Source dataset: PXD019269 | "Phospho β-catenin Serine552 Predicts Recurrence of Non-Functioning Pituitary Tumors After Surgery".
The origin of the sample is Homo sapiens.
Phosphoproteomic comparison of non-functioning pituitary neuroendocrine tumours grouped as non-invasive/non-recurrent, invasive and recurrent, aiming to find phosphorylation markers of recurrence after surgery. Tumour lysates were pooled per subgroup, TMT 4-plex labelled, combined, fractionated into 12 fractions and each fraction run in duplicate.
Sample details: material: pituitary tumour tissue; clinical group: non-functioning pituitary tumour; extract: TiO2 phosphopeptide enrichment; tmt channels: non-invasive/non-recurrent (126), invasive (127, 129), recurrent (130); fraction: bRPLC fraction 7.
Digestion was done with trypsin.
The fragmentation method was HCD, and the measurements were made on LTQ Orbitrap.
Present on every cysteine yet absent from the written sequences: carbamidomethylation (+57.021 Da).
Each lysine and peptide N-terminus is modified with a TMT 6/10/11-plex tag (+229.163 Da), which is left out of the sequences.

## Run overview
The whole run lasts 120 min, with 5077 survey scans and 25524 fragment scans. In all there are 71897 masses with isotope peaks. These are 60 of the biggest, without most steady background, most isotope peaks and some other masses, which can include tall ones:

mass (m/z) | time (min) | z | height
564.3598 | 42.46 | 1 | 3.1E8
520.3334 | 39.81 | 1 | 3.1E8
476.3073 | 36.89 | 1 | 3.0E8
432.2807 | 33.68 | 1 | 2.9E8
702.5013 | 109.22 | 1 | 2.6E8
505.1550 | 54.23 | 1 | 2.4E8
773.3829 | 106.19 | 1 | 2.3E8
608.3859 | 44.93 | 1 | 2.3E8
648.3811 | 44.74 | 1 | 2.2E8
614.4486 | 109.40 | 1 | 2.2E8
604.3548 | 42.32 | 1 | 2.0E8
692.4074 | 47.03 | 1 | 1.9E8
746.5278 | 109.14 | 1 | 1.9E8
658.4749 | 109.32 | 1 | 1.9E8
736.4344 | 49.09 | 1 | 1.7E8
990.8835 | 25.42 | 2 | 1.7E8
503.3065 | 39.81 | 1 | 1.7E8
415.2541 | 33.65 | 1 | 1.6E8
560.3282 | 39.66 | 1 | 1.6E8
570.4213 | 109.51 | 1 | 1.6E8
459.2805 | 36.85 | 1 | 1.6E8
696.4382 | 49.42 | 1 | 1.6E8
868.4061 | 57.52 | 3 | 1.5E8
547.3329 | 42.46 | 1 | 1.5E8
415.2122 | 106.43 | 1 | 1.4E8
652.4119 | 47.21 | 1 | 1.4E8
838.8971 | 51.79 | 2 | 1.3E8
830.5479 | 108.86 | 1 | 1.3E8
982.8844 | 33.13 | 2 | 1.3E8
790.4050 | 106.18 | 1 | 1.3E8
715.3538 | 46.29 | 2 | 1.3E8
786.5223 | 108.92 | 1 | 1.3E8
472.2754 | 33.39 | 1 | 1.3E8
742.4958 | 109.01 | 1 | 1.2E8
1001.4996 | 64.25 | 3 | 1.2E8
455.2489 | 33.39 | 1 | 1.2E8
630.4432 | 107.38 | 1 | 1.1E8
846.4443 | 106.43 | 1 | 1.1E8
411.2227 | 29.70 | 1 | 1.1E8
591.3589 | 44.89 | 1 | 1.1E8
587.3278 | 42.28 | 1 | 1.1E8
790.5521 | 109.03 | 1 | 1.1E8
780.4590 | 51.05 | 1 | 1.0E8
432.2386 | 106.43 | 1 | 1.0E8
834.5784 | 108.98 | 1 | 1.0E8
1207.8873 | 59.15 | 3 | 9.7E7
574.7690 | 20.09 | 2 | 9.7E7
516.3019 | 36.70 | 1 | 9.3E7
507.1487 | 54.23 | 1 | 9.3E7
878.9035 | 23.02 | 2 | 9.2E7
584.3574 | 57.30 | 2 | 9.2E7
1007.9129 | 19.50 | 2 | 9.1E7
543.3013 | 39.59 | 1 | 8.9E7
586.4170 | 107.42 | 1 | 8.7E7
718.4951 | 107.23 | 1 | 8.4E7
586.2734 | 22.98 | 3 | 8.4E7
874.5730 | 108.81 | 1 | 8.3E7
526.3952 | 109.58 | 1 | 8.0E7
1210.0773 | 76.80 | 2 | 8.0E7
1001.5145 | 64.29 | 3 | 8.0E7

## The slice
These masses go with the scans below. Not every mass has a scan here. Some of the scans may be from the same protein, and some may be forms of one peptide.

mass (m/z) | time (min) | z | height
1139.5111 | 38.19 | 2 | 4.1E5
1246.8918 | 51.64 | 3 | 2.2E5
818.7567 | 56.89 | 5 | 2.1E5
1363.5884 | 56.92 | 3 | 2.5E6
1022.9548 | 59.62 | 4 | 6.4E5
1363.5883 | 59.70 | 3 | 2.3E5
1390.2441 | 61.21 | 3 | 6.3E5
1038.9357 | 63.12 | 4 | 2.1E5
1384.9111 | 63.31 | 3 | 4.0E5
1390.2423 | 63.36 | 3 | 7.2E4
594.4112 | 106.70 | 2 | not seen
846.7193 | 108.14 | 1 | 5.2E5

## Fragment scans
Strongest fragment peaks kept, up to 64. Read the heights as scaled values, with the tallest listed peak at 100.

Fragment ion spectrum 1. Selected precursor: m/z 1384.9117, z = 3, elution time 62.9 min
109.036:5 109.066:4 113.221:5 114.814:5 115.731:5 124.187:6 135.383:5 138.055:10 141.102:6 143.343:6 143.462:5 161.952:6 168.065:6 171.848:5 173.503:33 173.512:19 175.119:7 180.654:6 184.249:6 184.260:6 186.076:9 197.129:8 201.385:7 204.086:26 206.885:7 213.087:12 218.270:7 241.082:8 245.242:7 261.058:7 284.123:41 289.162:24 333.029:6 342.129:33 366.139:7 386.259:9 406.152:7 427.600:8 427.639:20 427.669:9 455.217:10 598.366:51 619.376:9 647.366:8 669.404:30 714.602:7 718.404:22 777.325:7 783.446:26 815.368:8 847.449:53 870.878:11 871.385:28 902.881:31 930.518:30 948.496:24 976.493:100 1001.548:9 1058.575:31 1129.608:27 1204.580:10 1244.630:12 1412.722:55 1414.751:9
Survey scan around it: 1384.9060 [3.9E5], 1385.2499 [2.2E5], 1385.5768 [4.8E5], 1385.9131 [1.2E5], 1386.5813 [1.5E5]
Leading candidate: GVNFAEEPMQS[Phospho]DS[Phospho]EDGEEEEAAPADAGAFNAPVINR
Match confidence: 90%
Identified fragments:
| m/z | ion |
|---|---|
| 976.493 | b7 |
| 1412.722 | y14 |
| 847.449 | b6 |
| 598.366 | y5 |
| 284.123 | int(PAD) |
| 1058.575 | y10 |
| 669.404 | y6 |
| 930.518 | y8 |
| 1129.608 | y11 |
| 783.446 | y7 |
| 948.496 | a7 |
| 289.162 | y2 |
| 718.404 | b5 |
| 1244.630 | y12 |
| 1204.580 | b9 |
| 1001.548 | y9 |
| 386.259 | b2 |
| 619.376 | a4 |
| 647.366 | b4 |
| 197.129 | int(PV) |
| 175.119 | y1 |

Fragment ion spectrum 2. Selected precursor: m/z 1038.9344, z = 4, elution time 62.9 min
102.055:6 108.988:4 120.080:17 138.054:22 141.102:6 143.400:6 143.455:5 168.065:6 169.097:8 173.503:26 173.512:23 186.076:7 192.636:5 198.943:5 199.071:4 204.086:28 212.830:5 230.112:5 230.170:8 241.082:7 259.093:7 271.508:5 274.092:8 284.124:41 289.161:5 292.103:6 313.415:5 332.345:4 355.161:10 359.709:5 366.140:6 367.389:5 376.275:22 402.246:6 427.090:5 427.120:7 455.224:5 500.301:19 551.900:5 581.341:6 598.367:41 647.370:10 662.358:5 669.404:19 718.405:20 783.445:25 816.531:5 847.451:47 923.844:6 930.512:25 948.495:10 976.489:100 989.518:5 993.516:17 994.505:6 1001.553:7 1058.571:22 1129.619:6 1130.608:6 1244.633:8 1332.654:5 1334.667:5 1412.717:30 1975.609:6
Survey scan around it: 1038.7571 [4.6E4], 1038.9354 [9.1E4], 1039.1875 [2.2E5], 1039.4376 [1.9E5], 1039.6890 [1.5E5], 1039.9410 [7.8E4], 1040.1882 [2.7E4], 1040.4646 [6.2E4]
Same neutral mass as scan 1, in a different charge state and at about the same time. Shared peaks include scan 1's y6, y7, y8, y9, y10, y11, y12 and y14.
Leading candidate: GVNFAEEPMQS[Phospho]DS[Phospho]EDGEEEEAAPADAGAFNAPVINR
Match confidence: 90%
Identified fragments:
| m/z | ion |
|---|---|
| 976.489 | b7 |
| 847.451 | b6 |
| 598.367 | y5 |
| 284.124 | int(PAD) |
| 1412.717 | y14 |
| 783.445 | y7 |
| 930.512 | y8 |
| 1058.571 | y10 |
| 718.405 | b5 |
| 500.301 | b3 |
| 669.404 | y6 |
| 120.080 | imm F |
| 948.495 | a7 |
| 355.161 | int(APAD) |
| 647.370 | b4 |
| 230.170 | intact tag |
| 169.097 | int(AP) |
| 1244.633 | y12 |
| 259.093 | int(EE) |
| 1001.553 | y9 |
| 241.082 | int(EE-H2O) |
| 102.055 | imm E |
| 581.341 | y5-NH3 |
| 141.102 | int(AP-CO) |
| 402.246 | y3 |
| 1129.619 | y11 |
| 1332.654 | b10 |
| 289.161 | y2 |

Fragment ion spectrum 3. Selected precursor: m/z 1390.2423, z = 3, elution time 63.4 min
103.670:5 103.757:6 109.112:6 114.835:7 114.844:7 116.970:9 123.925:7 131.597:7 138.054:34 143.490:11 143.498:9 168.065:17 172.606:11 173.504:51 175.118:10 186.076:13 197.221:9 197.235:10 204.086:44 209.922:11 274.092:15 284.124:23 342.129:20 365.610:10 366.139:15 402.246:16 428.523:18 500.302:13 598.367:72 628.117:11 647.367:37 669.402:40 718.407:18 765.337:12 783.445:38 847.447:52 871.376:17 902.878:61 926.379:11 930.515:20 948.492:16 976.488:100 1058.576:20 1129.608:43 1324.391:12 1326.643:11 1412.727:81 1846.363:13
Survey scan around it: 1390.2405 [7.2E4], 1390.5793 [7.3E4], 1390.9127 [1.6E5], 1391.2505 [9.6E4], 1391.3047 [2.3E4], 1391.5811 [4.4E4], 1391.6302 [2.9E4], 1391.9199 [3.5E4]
Against scan 1, this peptide measures about 15.99 Da heavier. Recurring here: that scan's y1, y5, y6, y7, y8, y10, y11 and y14.
Leading candidate: GVNFAEEPM[Oxidation]QS[Phospho]DS[Phospho]EDGEEEEAAPADAGAFNAPVINR
Match confidence: 90%
Identified fragments:
| m/z | ion |
|---|---|
| 976.488 | b7 |
| 1412.727 | y14 |
| 598.367 | y5 |
| 847.447 | b6 |
| 1129.608 | y11 |
| 669.402 | y6 |
| 783.445 | y7 |
| 647.367 | b4 |
| 284.124 | int(PAD) |
| 1058.576 | y10 |
| 930.515 | y8 |
| 718.407 | b5 |
| 948.492 | a7 |
| 402.246 | y3 |
| 500.302 | b3 |
| 175.118 | y1 |

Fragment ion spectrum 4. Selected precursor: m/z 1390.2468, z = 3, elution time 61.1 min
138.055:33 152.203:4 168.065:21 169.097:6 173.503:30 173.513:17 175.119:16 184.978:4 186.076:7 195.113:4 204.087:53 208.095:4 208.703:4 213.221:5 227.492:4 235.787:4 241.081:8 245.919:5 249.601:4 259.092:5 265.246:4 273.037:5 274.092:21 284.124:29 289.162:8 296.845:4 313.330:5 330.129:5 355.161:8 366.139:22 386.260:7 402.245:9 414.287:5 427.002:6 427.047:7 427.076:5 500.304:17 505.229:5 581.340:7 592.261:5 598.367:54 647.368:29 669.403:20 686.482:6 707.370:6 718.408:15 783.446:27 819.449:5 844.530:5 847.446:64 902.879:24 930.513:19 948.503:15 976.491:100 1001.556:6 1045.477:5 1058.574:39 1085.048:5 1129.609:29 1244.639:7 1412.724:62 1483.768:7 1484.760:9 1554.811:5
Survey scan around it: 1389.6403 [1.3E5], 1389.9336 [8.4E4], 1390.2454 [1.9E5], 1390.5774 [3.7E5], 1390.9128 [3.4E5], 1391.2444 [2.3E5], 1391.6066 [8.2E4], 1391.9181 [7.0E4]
The same precursor as scan 3, but 2 min earlier. The peaks in common include scan 3's y3, y5, y6, y7, y8, y10, y11 and y14.
Leading candidate: GVNFAEEPM[Oxidation]QS[Phospho]DS[Phospho]EDGEEEEAAPADAGAFNAPVINR
Match confidence: 99%
Identified fragments:
| m/z | ion |
|---|---|
| 976.491 | b7 |
| 847.446 | b6 |
| 1412.724 | y14 |
| 598.367 | y5 |
| 1058.574 | y10 |
| 284.124 | int(PAD) |
| 1129.609 | y11 |
| 647.368 | b4 |
| 783.446 | y7 |
| 669.403 | y6 |
| 930.513 | y8 |
| 500.304 | b3 |
| 175.119 | y1 |
| 948.503 | a7 |
| 718.408 | b5 |
| 402.245 | y3 |
| 1484.760 | y15 13C |
| 289.162 | y2 |
| 241.081 | int(EE-H2O) |
| 355.161 | int(APAD) |
| 386.260 | b2 |
| 1483.768 | y15 |
| 581.340 | y5-NH3 |
| 1244.639 | y12 |
| 169.097 | int(AP) |
| 1001.556 | y9 |
| 259.092 | int(EE) |
| 330.129 | int(AEE) |
| 1554.811 | y16 |

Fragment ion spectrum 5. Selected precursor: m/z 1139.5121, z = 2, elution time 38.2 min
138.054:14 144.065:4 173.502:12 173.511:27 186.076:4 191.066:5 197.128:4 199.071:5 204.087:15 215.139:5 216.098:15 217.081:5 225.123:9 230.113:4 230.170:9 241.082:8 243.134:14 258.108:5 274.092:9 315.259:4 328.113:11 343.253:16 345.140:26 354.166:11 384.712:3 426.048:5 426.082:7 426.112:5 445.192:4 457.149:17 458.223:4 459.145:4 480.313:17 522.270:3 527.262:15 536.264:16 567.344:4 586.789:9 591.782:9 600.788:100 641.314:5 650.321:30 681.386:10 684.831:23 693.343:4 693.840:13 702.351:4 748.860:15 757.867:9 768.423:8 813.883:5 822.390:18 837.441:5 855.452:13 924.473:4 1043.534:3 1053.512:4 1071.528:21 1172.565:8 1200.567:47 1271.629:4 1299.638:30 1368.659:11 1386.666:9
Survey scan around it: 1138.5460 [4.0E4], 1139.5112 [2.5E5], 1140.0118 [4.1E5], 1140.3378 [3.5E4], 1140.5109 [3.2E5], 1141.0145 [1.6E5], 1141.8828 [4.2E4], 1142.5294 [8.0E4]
Leading candidate: IHSNSSSEEVSQELESDDG
Match confidence: 99%
Identified fragments:
| m/z | ion |
|---|---|
| 600.788 | b9(2+) |
| 1200.567 | b9 |
| 650.321 | b10(2+) |
| 1299.638 | b10 |
| 345.140 | int(SQE) |
| 684.831 | b11-H2O(2+) |
| 1071.528 | b8 |
| 822.390 | b13(2+) |
| 480.313 | b2 |
| 343.253 | b1 |
| 216.098 | int(SQ) |
| 748.860 | b12-H2O(2+) |
| 243.134 | int(EL) |
| 855.452 | b6 |
| 693.840 | b11(2+) |
| 1368.659 | b11-H2O |
| 681.386 | b4 |
| 757.867 | b12(2+) |
| 1386.666 | b11 |
| 230.170 | intact tag |
| 591.782 | b9-H2O(2+) |
| 225.123 | int(EL-H2O) |
| 768.423 | b5 |
| 1172.565 | a9 |
| 217.081 | int(SE) |
| 258.108 | int(QE) |
| 837.441 | b6-H2O |
| 215.139 | int(EL-CO) |
| 199.071 | int(SE-H2O) |
| 641.314 | b10-H2O(2+) |
| 191.066 | y2 |
| 458.223 | int(SQEL) |
| 567.344 | b3 |
| 315.259 | a1 |
| 924.473 | b7-H2O |
| 230.113 | int(QE-CO) |
| 1053.512 | b8-H2O |
| 445.192 | int(SEEV) |
| 1043.534 | a8 |

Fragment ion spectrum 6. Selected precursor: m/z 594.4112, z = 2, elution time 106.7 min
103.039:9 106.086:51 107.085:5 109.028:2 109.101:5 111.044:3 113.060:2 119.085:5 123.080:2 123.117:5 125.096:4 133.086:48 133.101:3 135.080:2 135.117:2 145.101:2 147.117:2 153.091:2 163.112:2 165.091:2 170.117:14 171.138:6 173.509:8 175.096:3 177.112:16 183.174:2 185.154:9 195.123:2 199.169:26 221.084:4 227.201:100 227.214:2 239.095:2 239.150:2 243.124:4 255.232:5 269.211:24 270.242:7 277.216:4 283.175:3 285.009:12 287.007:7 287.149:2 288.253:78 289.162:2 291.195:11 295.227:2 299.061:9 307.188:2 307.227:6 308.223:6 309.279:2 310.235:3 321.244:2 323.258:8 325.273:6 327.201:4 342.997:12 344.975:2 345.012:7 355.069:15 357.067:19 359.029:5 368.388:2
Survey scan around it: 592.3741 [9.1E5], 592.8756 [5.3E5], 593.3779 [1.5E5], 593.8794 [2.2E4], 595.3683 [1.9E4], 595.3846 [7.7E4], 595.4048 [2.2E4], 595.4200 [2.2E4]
Leading candidate: no reliable match

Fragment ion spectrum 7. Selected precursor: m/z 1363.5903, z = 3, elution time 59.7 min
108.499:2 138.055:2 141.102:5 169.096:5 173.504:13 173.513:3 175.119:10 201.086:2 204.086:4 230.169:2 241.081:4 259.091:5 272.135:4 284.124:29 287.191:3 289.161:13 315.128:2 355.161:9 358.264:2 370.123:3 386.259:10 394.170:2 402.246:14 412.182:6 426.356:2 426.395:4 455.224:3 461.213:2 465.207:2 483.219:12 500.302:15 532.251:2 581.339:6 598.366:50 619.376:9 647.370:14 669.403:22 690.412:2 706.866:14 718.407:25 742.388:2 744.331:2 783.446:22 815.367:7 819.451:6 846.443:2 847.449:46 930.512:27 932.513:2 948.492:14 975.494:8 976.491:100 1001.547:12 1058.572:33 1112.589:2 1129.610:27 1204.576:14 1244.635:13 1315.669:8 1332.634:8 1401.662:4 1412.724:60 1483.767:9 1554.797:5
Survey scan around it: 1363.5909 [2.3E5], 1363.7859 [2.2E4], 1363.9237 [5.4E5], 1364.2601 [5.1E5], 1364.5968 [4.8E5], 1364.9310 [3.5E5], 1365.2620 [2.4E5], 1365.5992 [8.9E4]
Leading candidate: GVNFAEEPM[Oxidation]QSDS[Phospho]EDGEEEEAAPADAGAFNAPVINR
Match confidence: 50%
Other contenders: GVNFAEEPM[Oxidation]QS[Phospho]DSEDGEEEEAAPADAGAFNAPVINR (50%)
Identified fragments, assuming the first:
| m/z | ion |
|---|---|
| 976.491 | b7 |
| 1412.724 | y14 |
| 598.366 | y5 |
| 847.449 | b6 |
| 1058.572 | y10 |
| 284.124 | int(PAD) |
| 1129.610 | y11 |
| 930.512 | y8 |
| 718.407 | b5 |
| 669.403 | y6 |
| 783.446 | y7 |
| 500.302 | b3 |
| 402.246 | y3 |
| 647.370 | b4 |
| 948.492 | a7 |
| 706.866 | y14(2+) |
| 289.161 | y2 |
| 1244.635 | y12 |
| 1001.547 | y9 |
| 483.219 | int(PADAGA) |
| 175.119 | y1 |
| 386.259 | b2 |
| 619.376 | a4 |
| 355.161 | int(APAD) |
| 1483.767 | y15 |
| 1315.669 | y13 |
| 819.451 | a6 |
| 581.339 | y5-NH3 |
| 412.182 | int(PADAG) |
| 259.091 | int(EE) |
| 141.102 | int(AP-CO) |
| 169.096 | int(AP) |
| 1554.797 | y16 |
| 241.081 | int(EE-H2O) |
| 272.135 | y2-NH3 |
| 287.191 | b1 |
| 690.412 | a5 |
| 230.169 | intact tag |
| 742.388 | y15(2+) |
| 1112.589 | y11-NH3 |
| 315.128 | int(ADAG) |
| 201.086 | int(AE) |
| 358.264 | a2 |

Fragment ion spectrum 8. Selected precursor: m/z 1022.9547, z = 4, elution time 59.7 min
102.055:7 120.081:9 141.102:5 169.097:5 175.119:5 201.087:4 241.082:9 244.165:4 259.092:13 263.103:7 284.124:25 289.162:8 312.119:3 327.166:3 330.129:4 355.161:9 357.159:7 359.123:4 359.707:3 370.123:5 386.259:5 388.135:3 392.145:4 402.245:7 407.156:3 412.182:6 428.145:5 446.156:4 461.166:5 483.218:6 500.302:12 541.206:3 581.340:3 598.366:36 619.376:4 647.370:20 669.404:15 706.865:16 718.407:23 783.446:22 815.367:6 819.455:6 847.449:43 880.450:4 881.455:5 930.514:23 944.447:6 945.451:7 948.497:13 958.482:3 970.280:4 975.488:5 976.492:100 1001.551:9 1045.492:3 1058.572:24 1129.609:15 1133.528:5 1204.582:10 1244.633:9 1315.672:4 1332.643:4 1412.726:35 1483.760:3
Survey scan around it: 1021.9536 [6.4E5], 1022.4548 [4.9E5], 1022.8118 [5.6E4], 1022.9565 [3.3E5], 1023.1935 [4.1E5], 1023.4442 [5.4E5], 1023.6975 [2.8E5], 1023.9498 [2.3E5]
Leading candidate: GVNFAEEPM[Oxidation]QSDS[Phospho]EDGEEEEAAPADAGAFNAPVINR
Match confidence: 40%
Other contenders: GVNFAEEPM[Oxidation]QS[Phospho]DSEDGEEEEAAPADAGAFNAPVINR (40%); GVNFAEEP[Oxidation]MQS[Phospho]DSEDGEEEEAAPADAGAFNAPVINR (10%)
Identified fragments, assuming the first:
| m/z | ion |
|---|---|
| 976.492 | b7 |
| 847.449 | b6 |
| 598.366 | y5 |
| 1412.726 | y14 |
| 284.124 | int(PAD) |
| 1058.572 | y10 |
| 718.407 | b5 |
| 930.514 | y8 |
| 783.446 | y7 |
| 647.370 | b4 |
| 706.865 | y14(2+) |
| 669.404 | y6 |
| 1129.609 | y11 |
| 948.497 | a7 |
| 259.092 | int(EE) |
| 500.302 | b3 |
| 241.082 | int(EE-H2O) |
| 355.161 | int(APAD) |
| 120.081 | imm F |
| 1001.551 | y9 |
| 1244.633 | y12 |
| 289.162 | y2 |
| 102.055 | imm E |
| 402.245 | y3 |
| 819.455 | a6 |
| 483.218 | int(PADAGA) |
| 412.182 | int(PADAG) |
| 386.259 | b2 |
| 370.123 | int(EEE-H2O) |
| 175.119 | y1 |
| 169.097 | int(AP) |
| 141.102 | int(AP-CO) |
| 619.376 | a4 |
| 201.087 | int(AE) |
| 1315.672 | y13 |
| 330.129 | int(AEE) |
| 312.119 | int(AEE-H2O) |
| 958.482 | b7-H2O |
| 388.135 | int(EEE) |
| 581.340 | y5-NH3 |
| 1483.760 | y15 |

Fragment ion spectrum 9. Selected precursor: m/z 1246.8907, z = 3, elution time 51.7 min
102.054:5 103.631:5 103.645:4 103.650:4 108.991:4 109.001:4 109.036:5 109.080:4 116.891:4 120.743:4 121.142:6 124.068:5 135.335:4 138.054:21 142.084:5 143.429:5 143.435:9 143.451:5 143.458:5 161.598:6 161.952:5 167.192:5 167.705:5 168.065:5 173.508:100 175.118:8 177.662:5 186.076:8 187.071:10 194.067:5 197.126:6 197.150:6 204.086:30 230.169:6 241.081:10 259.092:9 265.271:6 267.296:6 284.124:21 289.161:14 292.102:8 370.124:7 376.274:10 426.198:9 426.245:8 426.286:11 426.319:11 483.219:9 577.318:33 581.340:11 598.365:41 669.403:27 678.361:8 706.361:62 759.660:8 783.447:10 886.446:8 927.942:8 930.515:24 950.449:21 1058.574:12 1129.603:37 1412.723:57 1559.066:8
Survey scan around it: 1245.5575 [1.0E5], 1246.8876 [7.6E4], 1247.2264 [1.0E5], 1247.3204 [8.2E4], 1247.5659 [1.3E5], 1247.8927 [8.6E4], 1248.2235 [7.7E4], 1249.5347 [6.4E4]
Compared with scan 3, the neutral mass is about 430.05 Da lighter. Recurring here: scan 3's y1, y5, y6, y7, y8, y10, y11 and y14.
Leading candidate: FAEEPM[Oxidation]QSDSEDGEEEEAAPADAGAFNAPVINR
Match confidence: 75%
Other contenders: FAEEP[Oxidation]MQSDSEDGEEEEAAPADAGAFNAPVINR (15%)
Identified fragments, assuming the first:
| m/z | ion |
|---|---|
| 706.361 | b4 |
| 1412.723 | y14 |
| 598.365 | y5 |
| 1129.603 | y11 |
| 577.318 | b3 |
| 669.403 | y6 |
| 930.515 | y8 |
| 284.124 | int(PAD) |
| 950.449 | b6 |
| 289.161 | y2 |
| 1058.574 | y10 |
| 581.340 | y5-NH3 |
| 783.447 | y7 |
| 241.081 | int(EE-H2O) |
| 187.071 | int(GE) |
| 483.219 | int(PADAGA) |
| 259.092 | int(EE) |
| 175.118 | y1 |
| 886.446 | b6-CH4SO |
| 678.361 | a4 |
| 197.126 | int(PV) |
| 230.169 | intact tag |
| 102.054 | imm E |

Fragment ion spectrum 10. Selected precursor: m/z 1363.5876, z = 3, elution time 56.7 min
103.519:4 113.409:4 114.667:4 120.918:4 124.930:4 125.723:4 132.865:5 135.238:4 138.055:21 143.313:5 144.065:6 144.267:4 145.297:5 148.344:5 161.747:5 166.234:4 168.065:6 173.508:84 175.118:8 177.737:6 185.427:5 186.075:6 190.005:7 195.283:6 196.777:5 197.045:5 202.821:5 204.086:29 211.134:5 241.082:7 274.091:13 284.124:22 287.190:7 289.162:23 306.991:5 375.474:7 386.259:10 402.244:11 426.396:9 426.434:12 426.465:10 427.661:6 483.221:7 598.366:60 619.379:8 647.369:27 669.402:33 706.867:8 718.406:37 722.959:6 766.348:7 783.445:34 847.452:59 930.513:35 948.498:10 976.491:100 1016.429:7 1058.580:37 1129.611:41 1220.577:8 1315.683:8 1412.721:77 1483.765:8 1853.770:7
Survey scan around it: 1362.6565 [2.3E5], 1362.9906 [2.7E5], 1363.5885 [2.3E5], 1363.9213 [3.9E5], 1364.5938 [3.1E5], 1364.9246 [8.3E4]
Relative to scan 3, this peptide measures about 79.96 Da lighter. The peaks in common include that scan's y3, y5, y6, y7, y8, y10, y11 and y14.
Leading candidate: GVNFAEEPM[Oxidation]QS[Phospho]DSEDGEEEEAAPADAGAFNAPVINR
Match confidence: 55%
Other contenders: GVNFAEEPM[Oxidation]QSDS[Phospho]EDGEEEEAAPADAGAFNAPVINR (45%)
Identified fragments, assuming the first:
| m/z | ion |
|---|---|
| 976.491 | b7 |
| 1412.721 | y14 |
| 598.366 | y5 |
| 847.452 | b6 |
| 1129.611 | y11 |
| 718.406 | b5 |
| 1058.580 | y10 |
| 930.513 | y8 |
| 783.445 | y7 |
| 669.402 | y6 |
| 647.369 | b4 |
| 289.162 | y2 |
| 284.124 | int(PAD) |
| 402.244 | y3 |
| 386.259 | b2 |
| 948.498 | a7 |
| 1220.577 | b9 |
| 1483.765 | y15 |
| 619.379 | a4 |
| 706.867 | y14(2+) |
| 175.118 | y1 |
| 1315.683 | y13 |
| 483.221 | int(PADAGA) |
| 287.190 | b1 |

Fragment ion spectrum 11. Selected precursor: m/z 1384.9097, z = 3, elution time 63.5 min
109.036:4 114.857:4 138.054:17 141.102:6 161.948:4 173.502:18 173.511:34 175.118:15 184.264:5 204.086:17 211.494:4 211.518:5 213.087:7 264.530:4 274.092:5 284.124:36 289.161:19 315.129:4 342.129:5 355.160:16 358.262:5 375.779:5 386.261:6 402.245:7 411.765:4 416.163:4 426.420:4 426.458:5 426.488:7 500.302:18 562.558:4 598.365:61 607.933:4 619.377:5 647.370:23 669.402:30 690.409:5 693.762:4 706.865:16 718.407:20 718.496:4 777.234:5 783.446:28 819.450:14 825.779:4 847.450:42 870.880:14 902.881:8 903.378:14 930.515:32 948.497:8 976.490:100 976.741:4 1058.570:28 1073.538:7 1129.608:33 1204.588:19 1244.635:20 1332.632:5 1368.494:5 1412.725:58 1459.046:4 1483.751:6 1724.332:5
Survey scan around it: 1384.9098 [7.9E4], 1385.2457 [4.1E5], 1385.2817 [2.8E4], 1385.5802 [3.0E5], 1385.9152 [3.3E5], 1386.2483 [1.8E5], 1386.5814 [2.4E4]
The same neutral mass as scan 2, in a different charge state. The peaks in common include scan 2's y5, y6, y7, y8, y10, y11, y12 and y14.
Leading candidate: GVNFAEEPMQS[Phospho]DS[Phospho]EDGEEEEAAPADAGAFNAPVINR
Match confidence: 99%
Identified fragments:
| m/z | ion |
|---|---|
| 976.490 | b7 |
| 598.365 | y5 |
| 1412.725 | y14 |
| 847.450 | b6 |
| 284.124 | int(PAD) |
| 1129.608 | y11 |
| 930.515 | y8 |
| 669.402 | y6 |
| 783.446 | y7 |
| 1058.570 | y10 |
| 647.370 | b4 |
| 1244.635 | y12 |
| 718.407 | b5 |
| 289.161 | y2 |
| 1204.588 | b9 |
| 500.302 | b3 |
| 355.160 | int(APAD) |
| 706.865 | y14(2+) |
| 175.118 | y1 |
| 819.450 | a6 |
| 948.497 | a7 |
| 1073.538 | b8 |
| 402.245 | y3 |
| 1483.751 | y15 |
| 386.261 | b2 |
| 690.409 | a5 |
| 1332.632 | b10 |
| 619.377 | a4 |
| 358.262 | a2 |
| 315.129 | int(ADAG) |

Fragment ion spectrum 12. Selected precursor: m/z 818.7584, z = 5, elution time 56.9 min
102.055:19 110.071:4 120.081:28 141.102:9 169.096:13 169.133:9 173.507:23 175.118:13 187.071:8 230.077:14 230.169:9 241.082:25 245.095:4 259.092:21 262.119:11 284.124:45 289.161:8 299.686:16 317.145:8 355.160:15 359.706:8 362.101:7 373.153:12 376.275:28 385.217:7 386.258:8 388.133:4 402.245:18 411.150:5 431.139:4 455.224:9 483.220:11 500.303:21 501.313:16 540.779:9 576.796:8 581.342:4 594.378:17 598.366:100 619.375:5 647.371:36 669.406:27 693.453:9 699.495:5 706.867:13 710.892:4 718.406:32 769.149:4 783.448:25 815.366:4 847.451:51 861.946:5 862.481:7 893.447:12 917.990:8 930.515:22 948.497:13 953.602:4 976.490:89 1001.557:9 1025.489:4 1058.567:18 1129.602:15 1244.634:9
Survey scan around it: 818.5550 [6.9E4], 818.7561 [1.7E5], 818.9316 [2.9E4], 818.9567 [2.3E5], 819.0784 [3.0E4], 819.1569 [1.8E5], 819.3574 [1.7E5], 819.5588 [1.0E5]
Leading candidate: GVNFAEEPM[Oxidation]QSDS[Phospho]EDGEEEEAAPADAGAFNAPVINR selected as M+1
Match confidence: 45%
Other contenders: GVNFAEEPM[Oxidation]QS[Phospho]DSEDGEEEEAAPADAGAFNAPVINR selected as M+1 (45%); GVNFAEEP[Oxidation]MQS[Phospho]DSEDGEEEEAAPADAGAFNAPVINR selected as M+1 (10%)
Identified fragments, assuming the first:
| m/z | ion |
|---|---|
| 598.366 | y5 |
| 976.490 | b7 |
| 847.451 | b6 |
| 284.124 | int(PAD) |
| 647.371 | b4 |
| 718.406 | b5 |
| 120.081 | imm F |
| 669.406 | y6 |
| 783.448 | y7 |
| 241.082 | int(EE-H2O) |
| 930.515 | y8 |
| 259.092 | int(EE) |
| 500.303 | b3 |
| 102.055 | imm E |
| 402.245 | y3 |
| 1058.567 | y10 |
| 299.686 | y5(2+) |
| 501.313 | y4 |
| 1129.602 | y11 |
| 355.160 | int(APAD) |
| 175.118 | y1 |
| 948.497 | a7 |
| 706.867 | y14(2+) |
| 169.096 | int(AP) |
| 373.153 | int(PM[Oxidation]Q) |
| 483.220 | int(PADAGA) |
| 262.119 | int(NF) |
| 230.169 | intact tag |
| 1244.634 | y12 |
| 141.102 | int(AP-CO) |
| 1001.557 | y9 |
| 386.258 | b2 |
| 187.071 | int(GE) |
| 289.161 | y2 |
| 385.217 | y3-NH3 |
| 619.375 | a4 |
| 245.095 | int(PM[Oxidation]) |
| 581.342 | y5-NH3 |
| 431.139 | int(EDGE) |
| 388.133 | int(EEE) |

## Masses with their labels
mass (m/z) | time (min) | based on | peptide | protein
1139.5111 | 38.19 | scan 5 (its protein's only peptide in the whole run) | IHSNSSSEEVSQELESDDG | PID1 (rests on one peptide)
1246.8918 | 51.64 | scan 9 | FAEEPM[Oxidation]QSDSEDGEEEEAAPADAGAFNAPVINR (site uncertain) | PRKAR2B
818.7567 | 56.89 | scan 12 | GVNFAEEPM[Oxidation]QSDS[Phospho]EDGEEEEAAPADAGAFNAPVINR selected as M+1 (site uncertain) | PRKAR2B
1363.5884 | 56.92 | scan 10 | GVNFAEEPM[Oxidation]QS[Phospho]DSEDGEEEEAAPADAGAFNAPVINR (site uncertain) | PRKAR2B
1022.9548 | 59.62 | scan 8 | GVNFAEEPM[Oxidation]QSDS[Phospho]EDGEEEEAAPADAGAFNAPVINR (site uncertain) | PRKAR2B
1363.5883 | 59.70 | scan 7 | GVNFAEEPM[Oxidation]QSDS[Phospho]EDGEEEEAAPADAGAFNAPVINR (site uncertain) | PRKAR2B
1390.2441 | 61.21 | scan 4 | GVNFAEEPM[Oxidation]QS[Phospho]DS[Phospho]EDGEEEEAAPADAGAFNAPVINR | PRKAR2B
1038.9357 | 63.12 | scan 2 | GVNFAEEPMQS[Phospho]DS[Phospho]EDGEEEEAAPADAGAFNAPVINR | PRKAR2B
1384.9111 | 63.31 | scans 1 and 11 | GVNFAEEPMQS[Phospho]DS[Phospho]EDGEEEEAAPADAGAFNAPVINR | PRKAR2B
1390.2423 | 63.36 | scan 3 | GVNFAEEPM[Oxidation]QS[Phospho]DS[Phospho]EDGEEEEAAPADAGAFNAPVINR | PRKAR2B
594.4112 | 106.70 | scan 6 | unknown | -
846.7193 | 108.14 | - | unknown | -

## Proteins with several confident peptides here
- Scans 1, 2, 3, 4, 7, 8, 9, 10, 11 and 12: 2 peptides of cAMP-dependent protein kinase type II-beta regulatory subunit (PRKAR2B, P31323). These scans cover residues 73-108 of its 418 residues.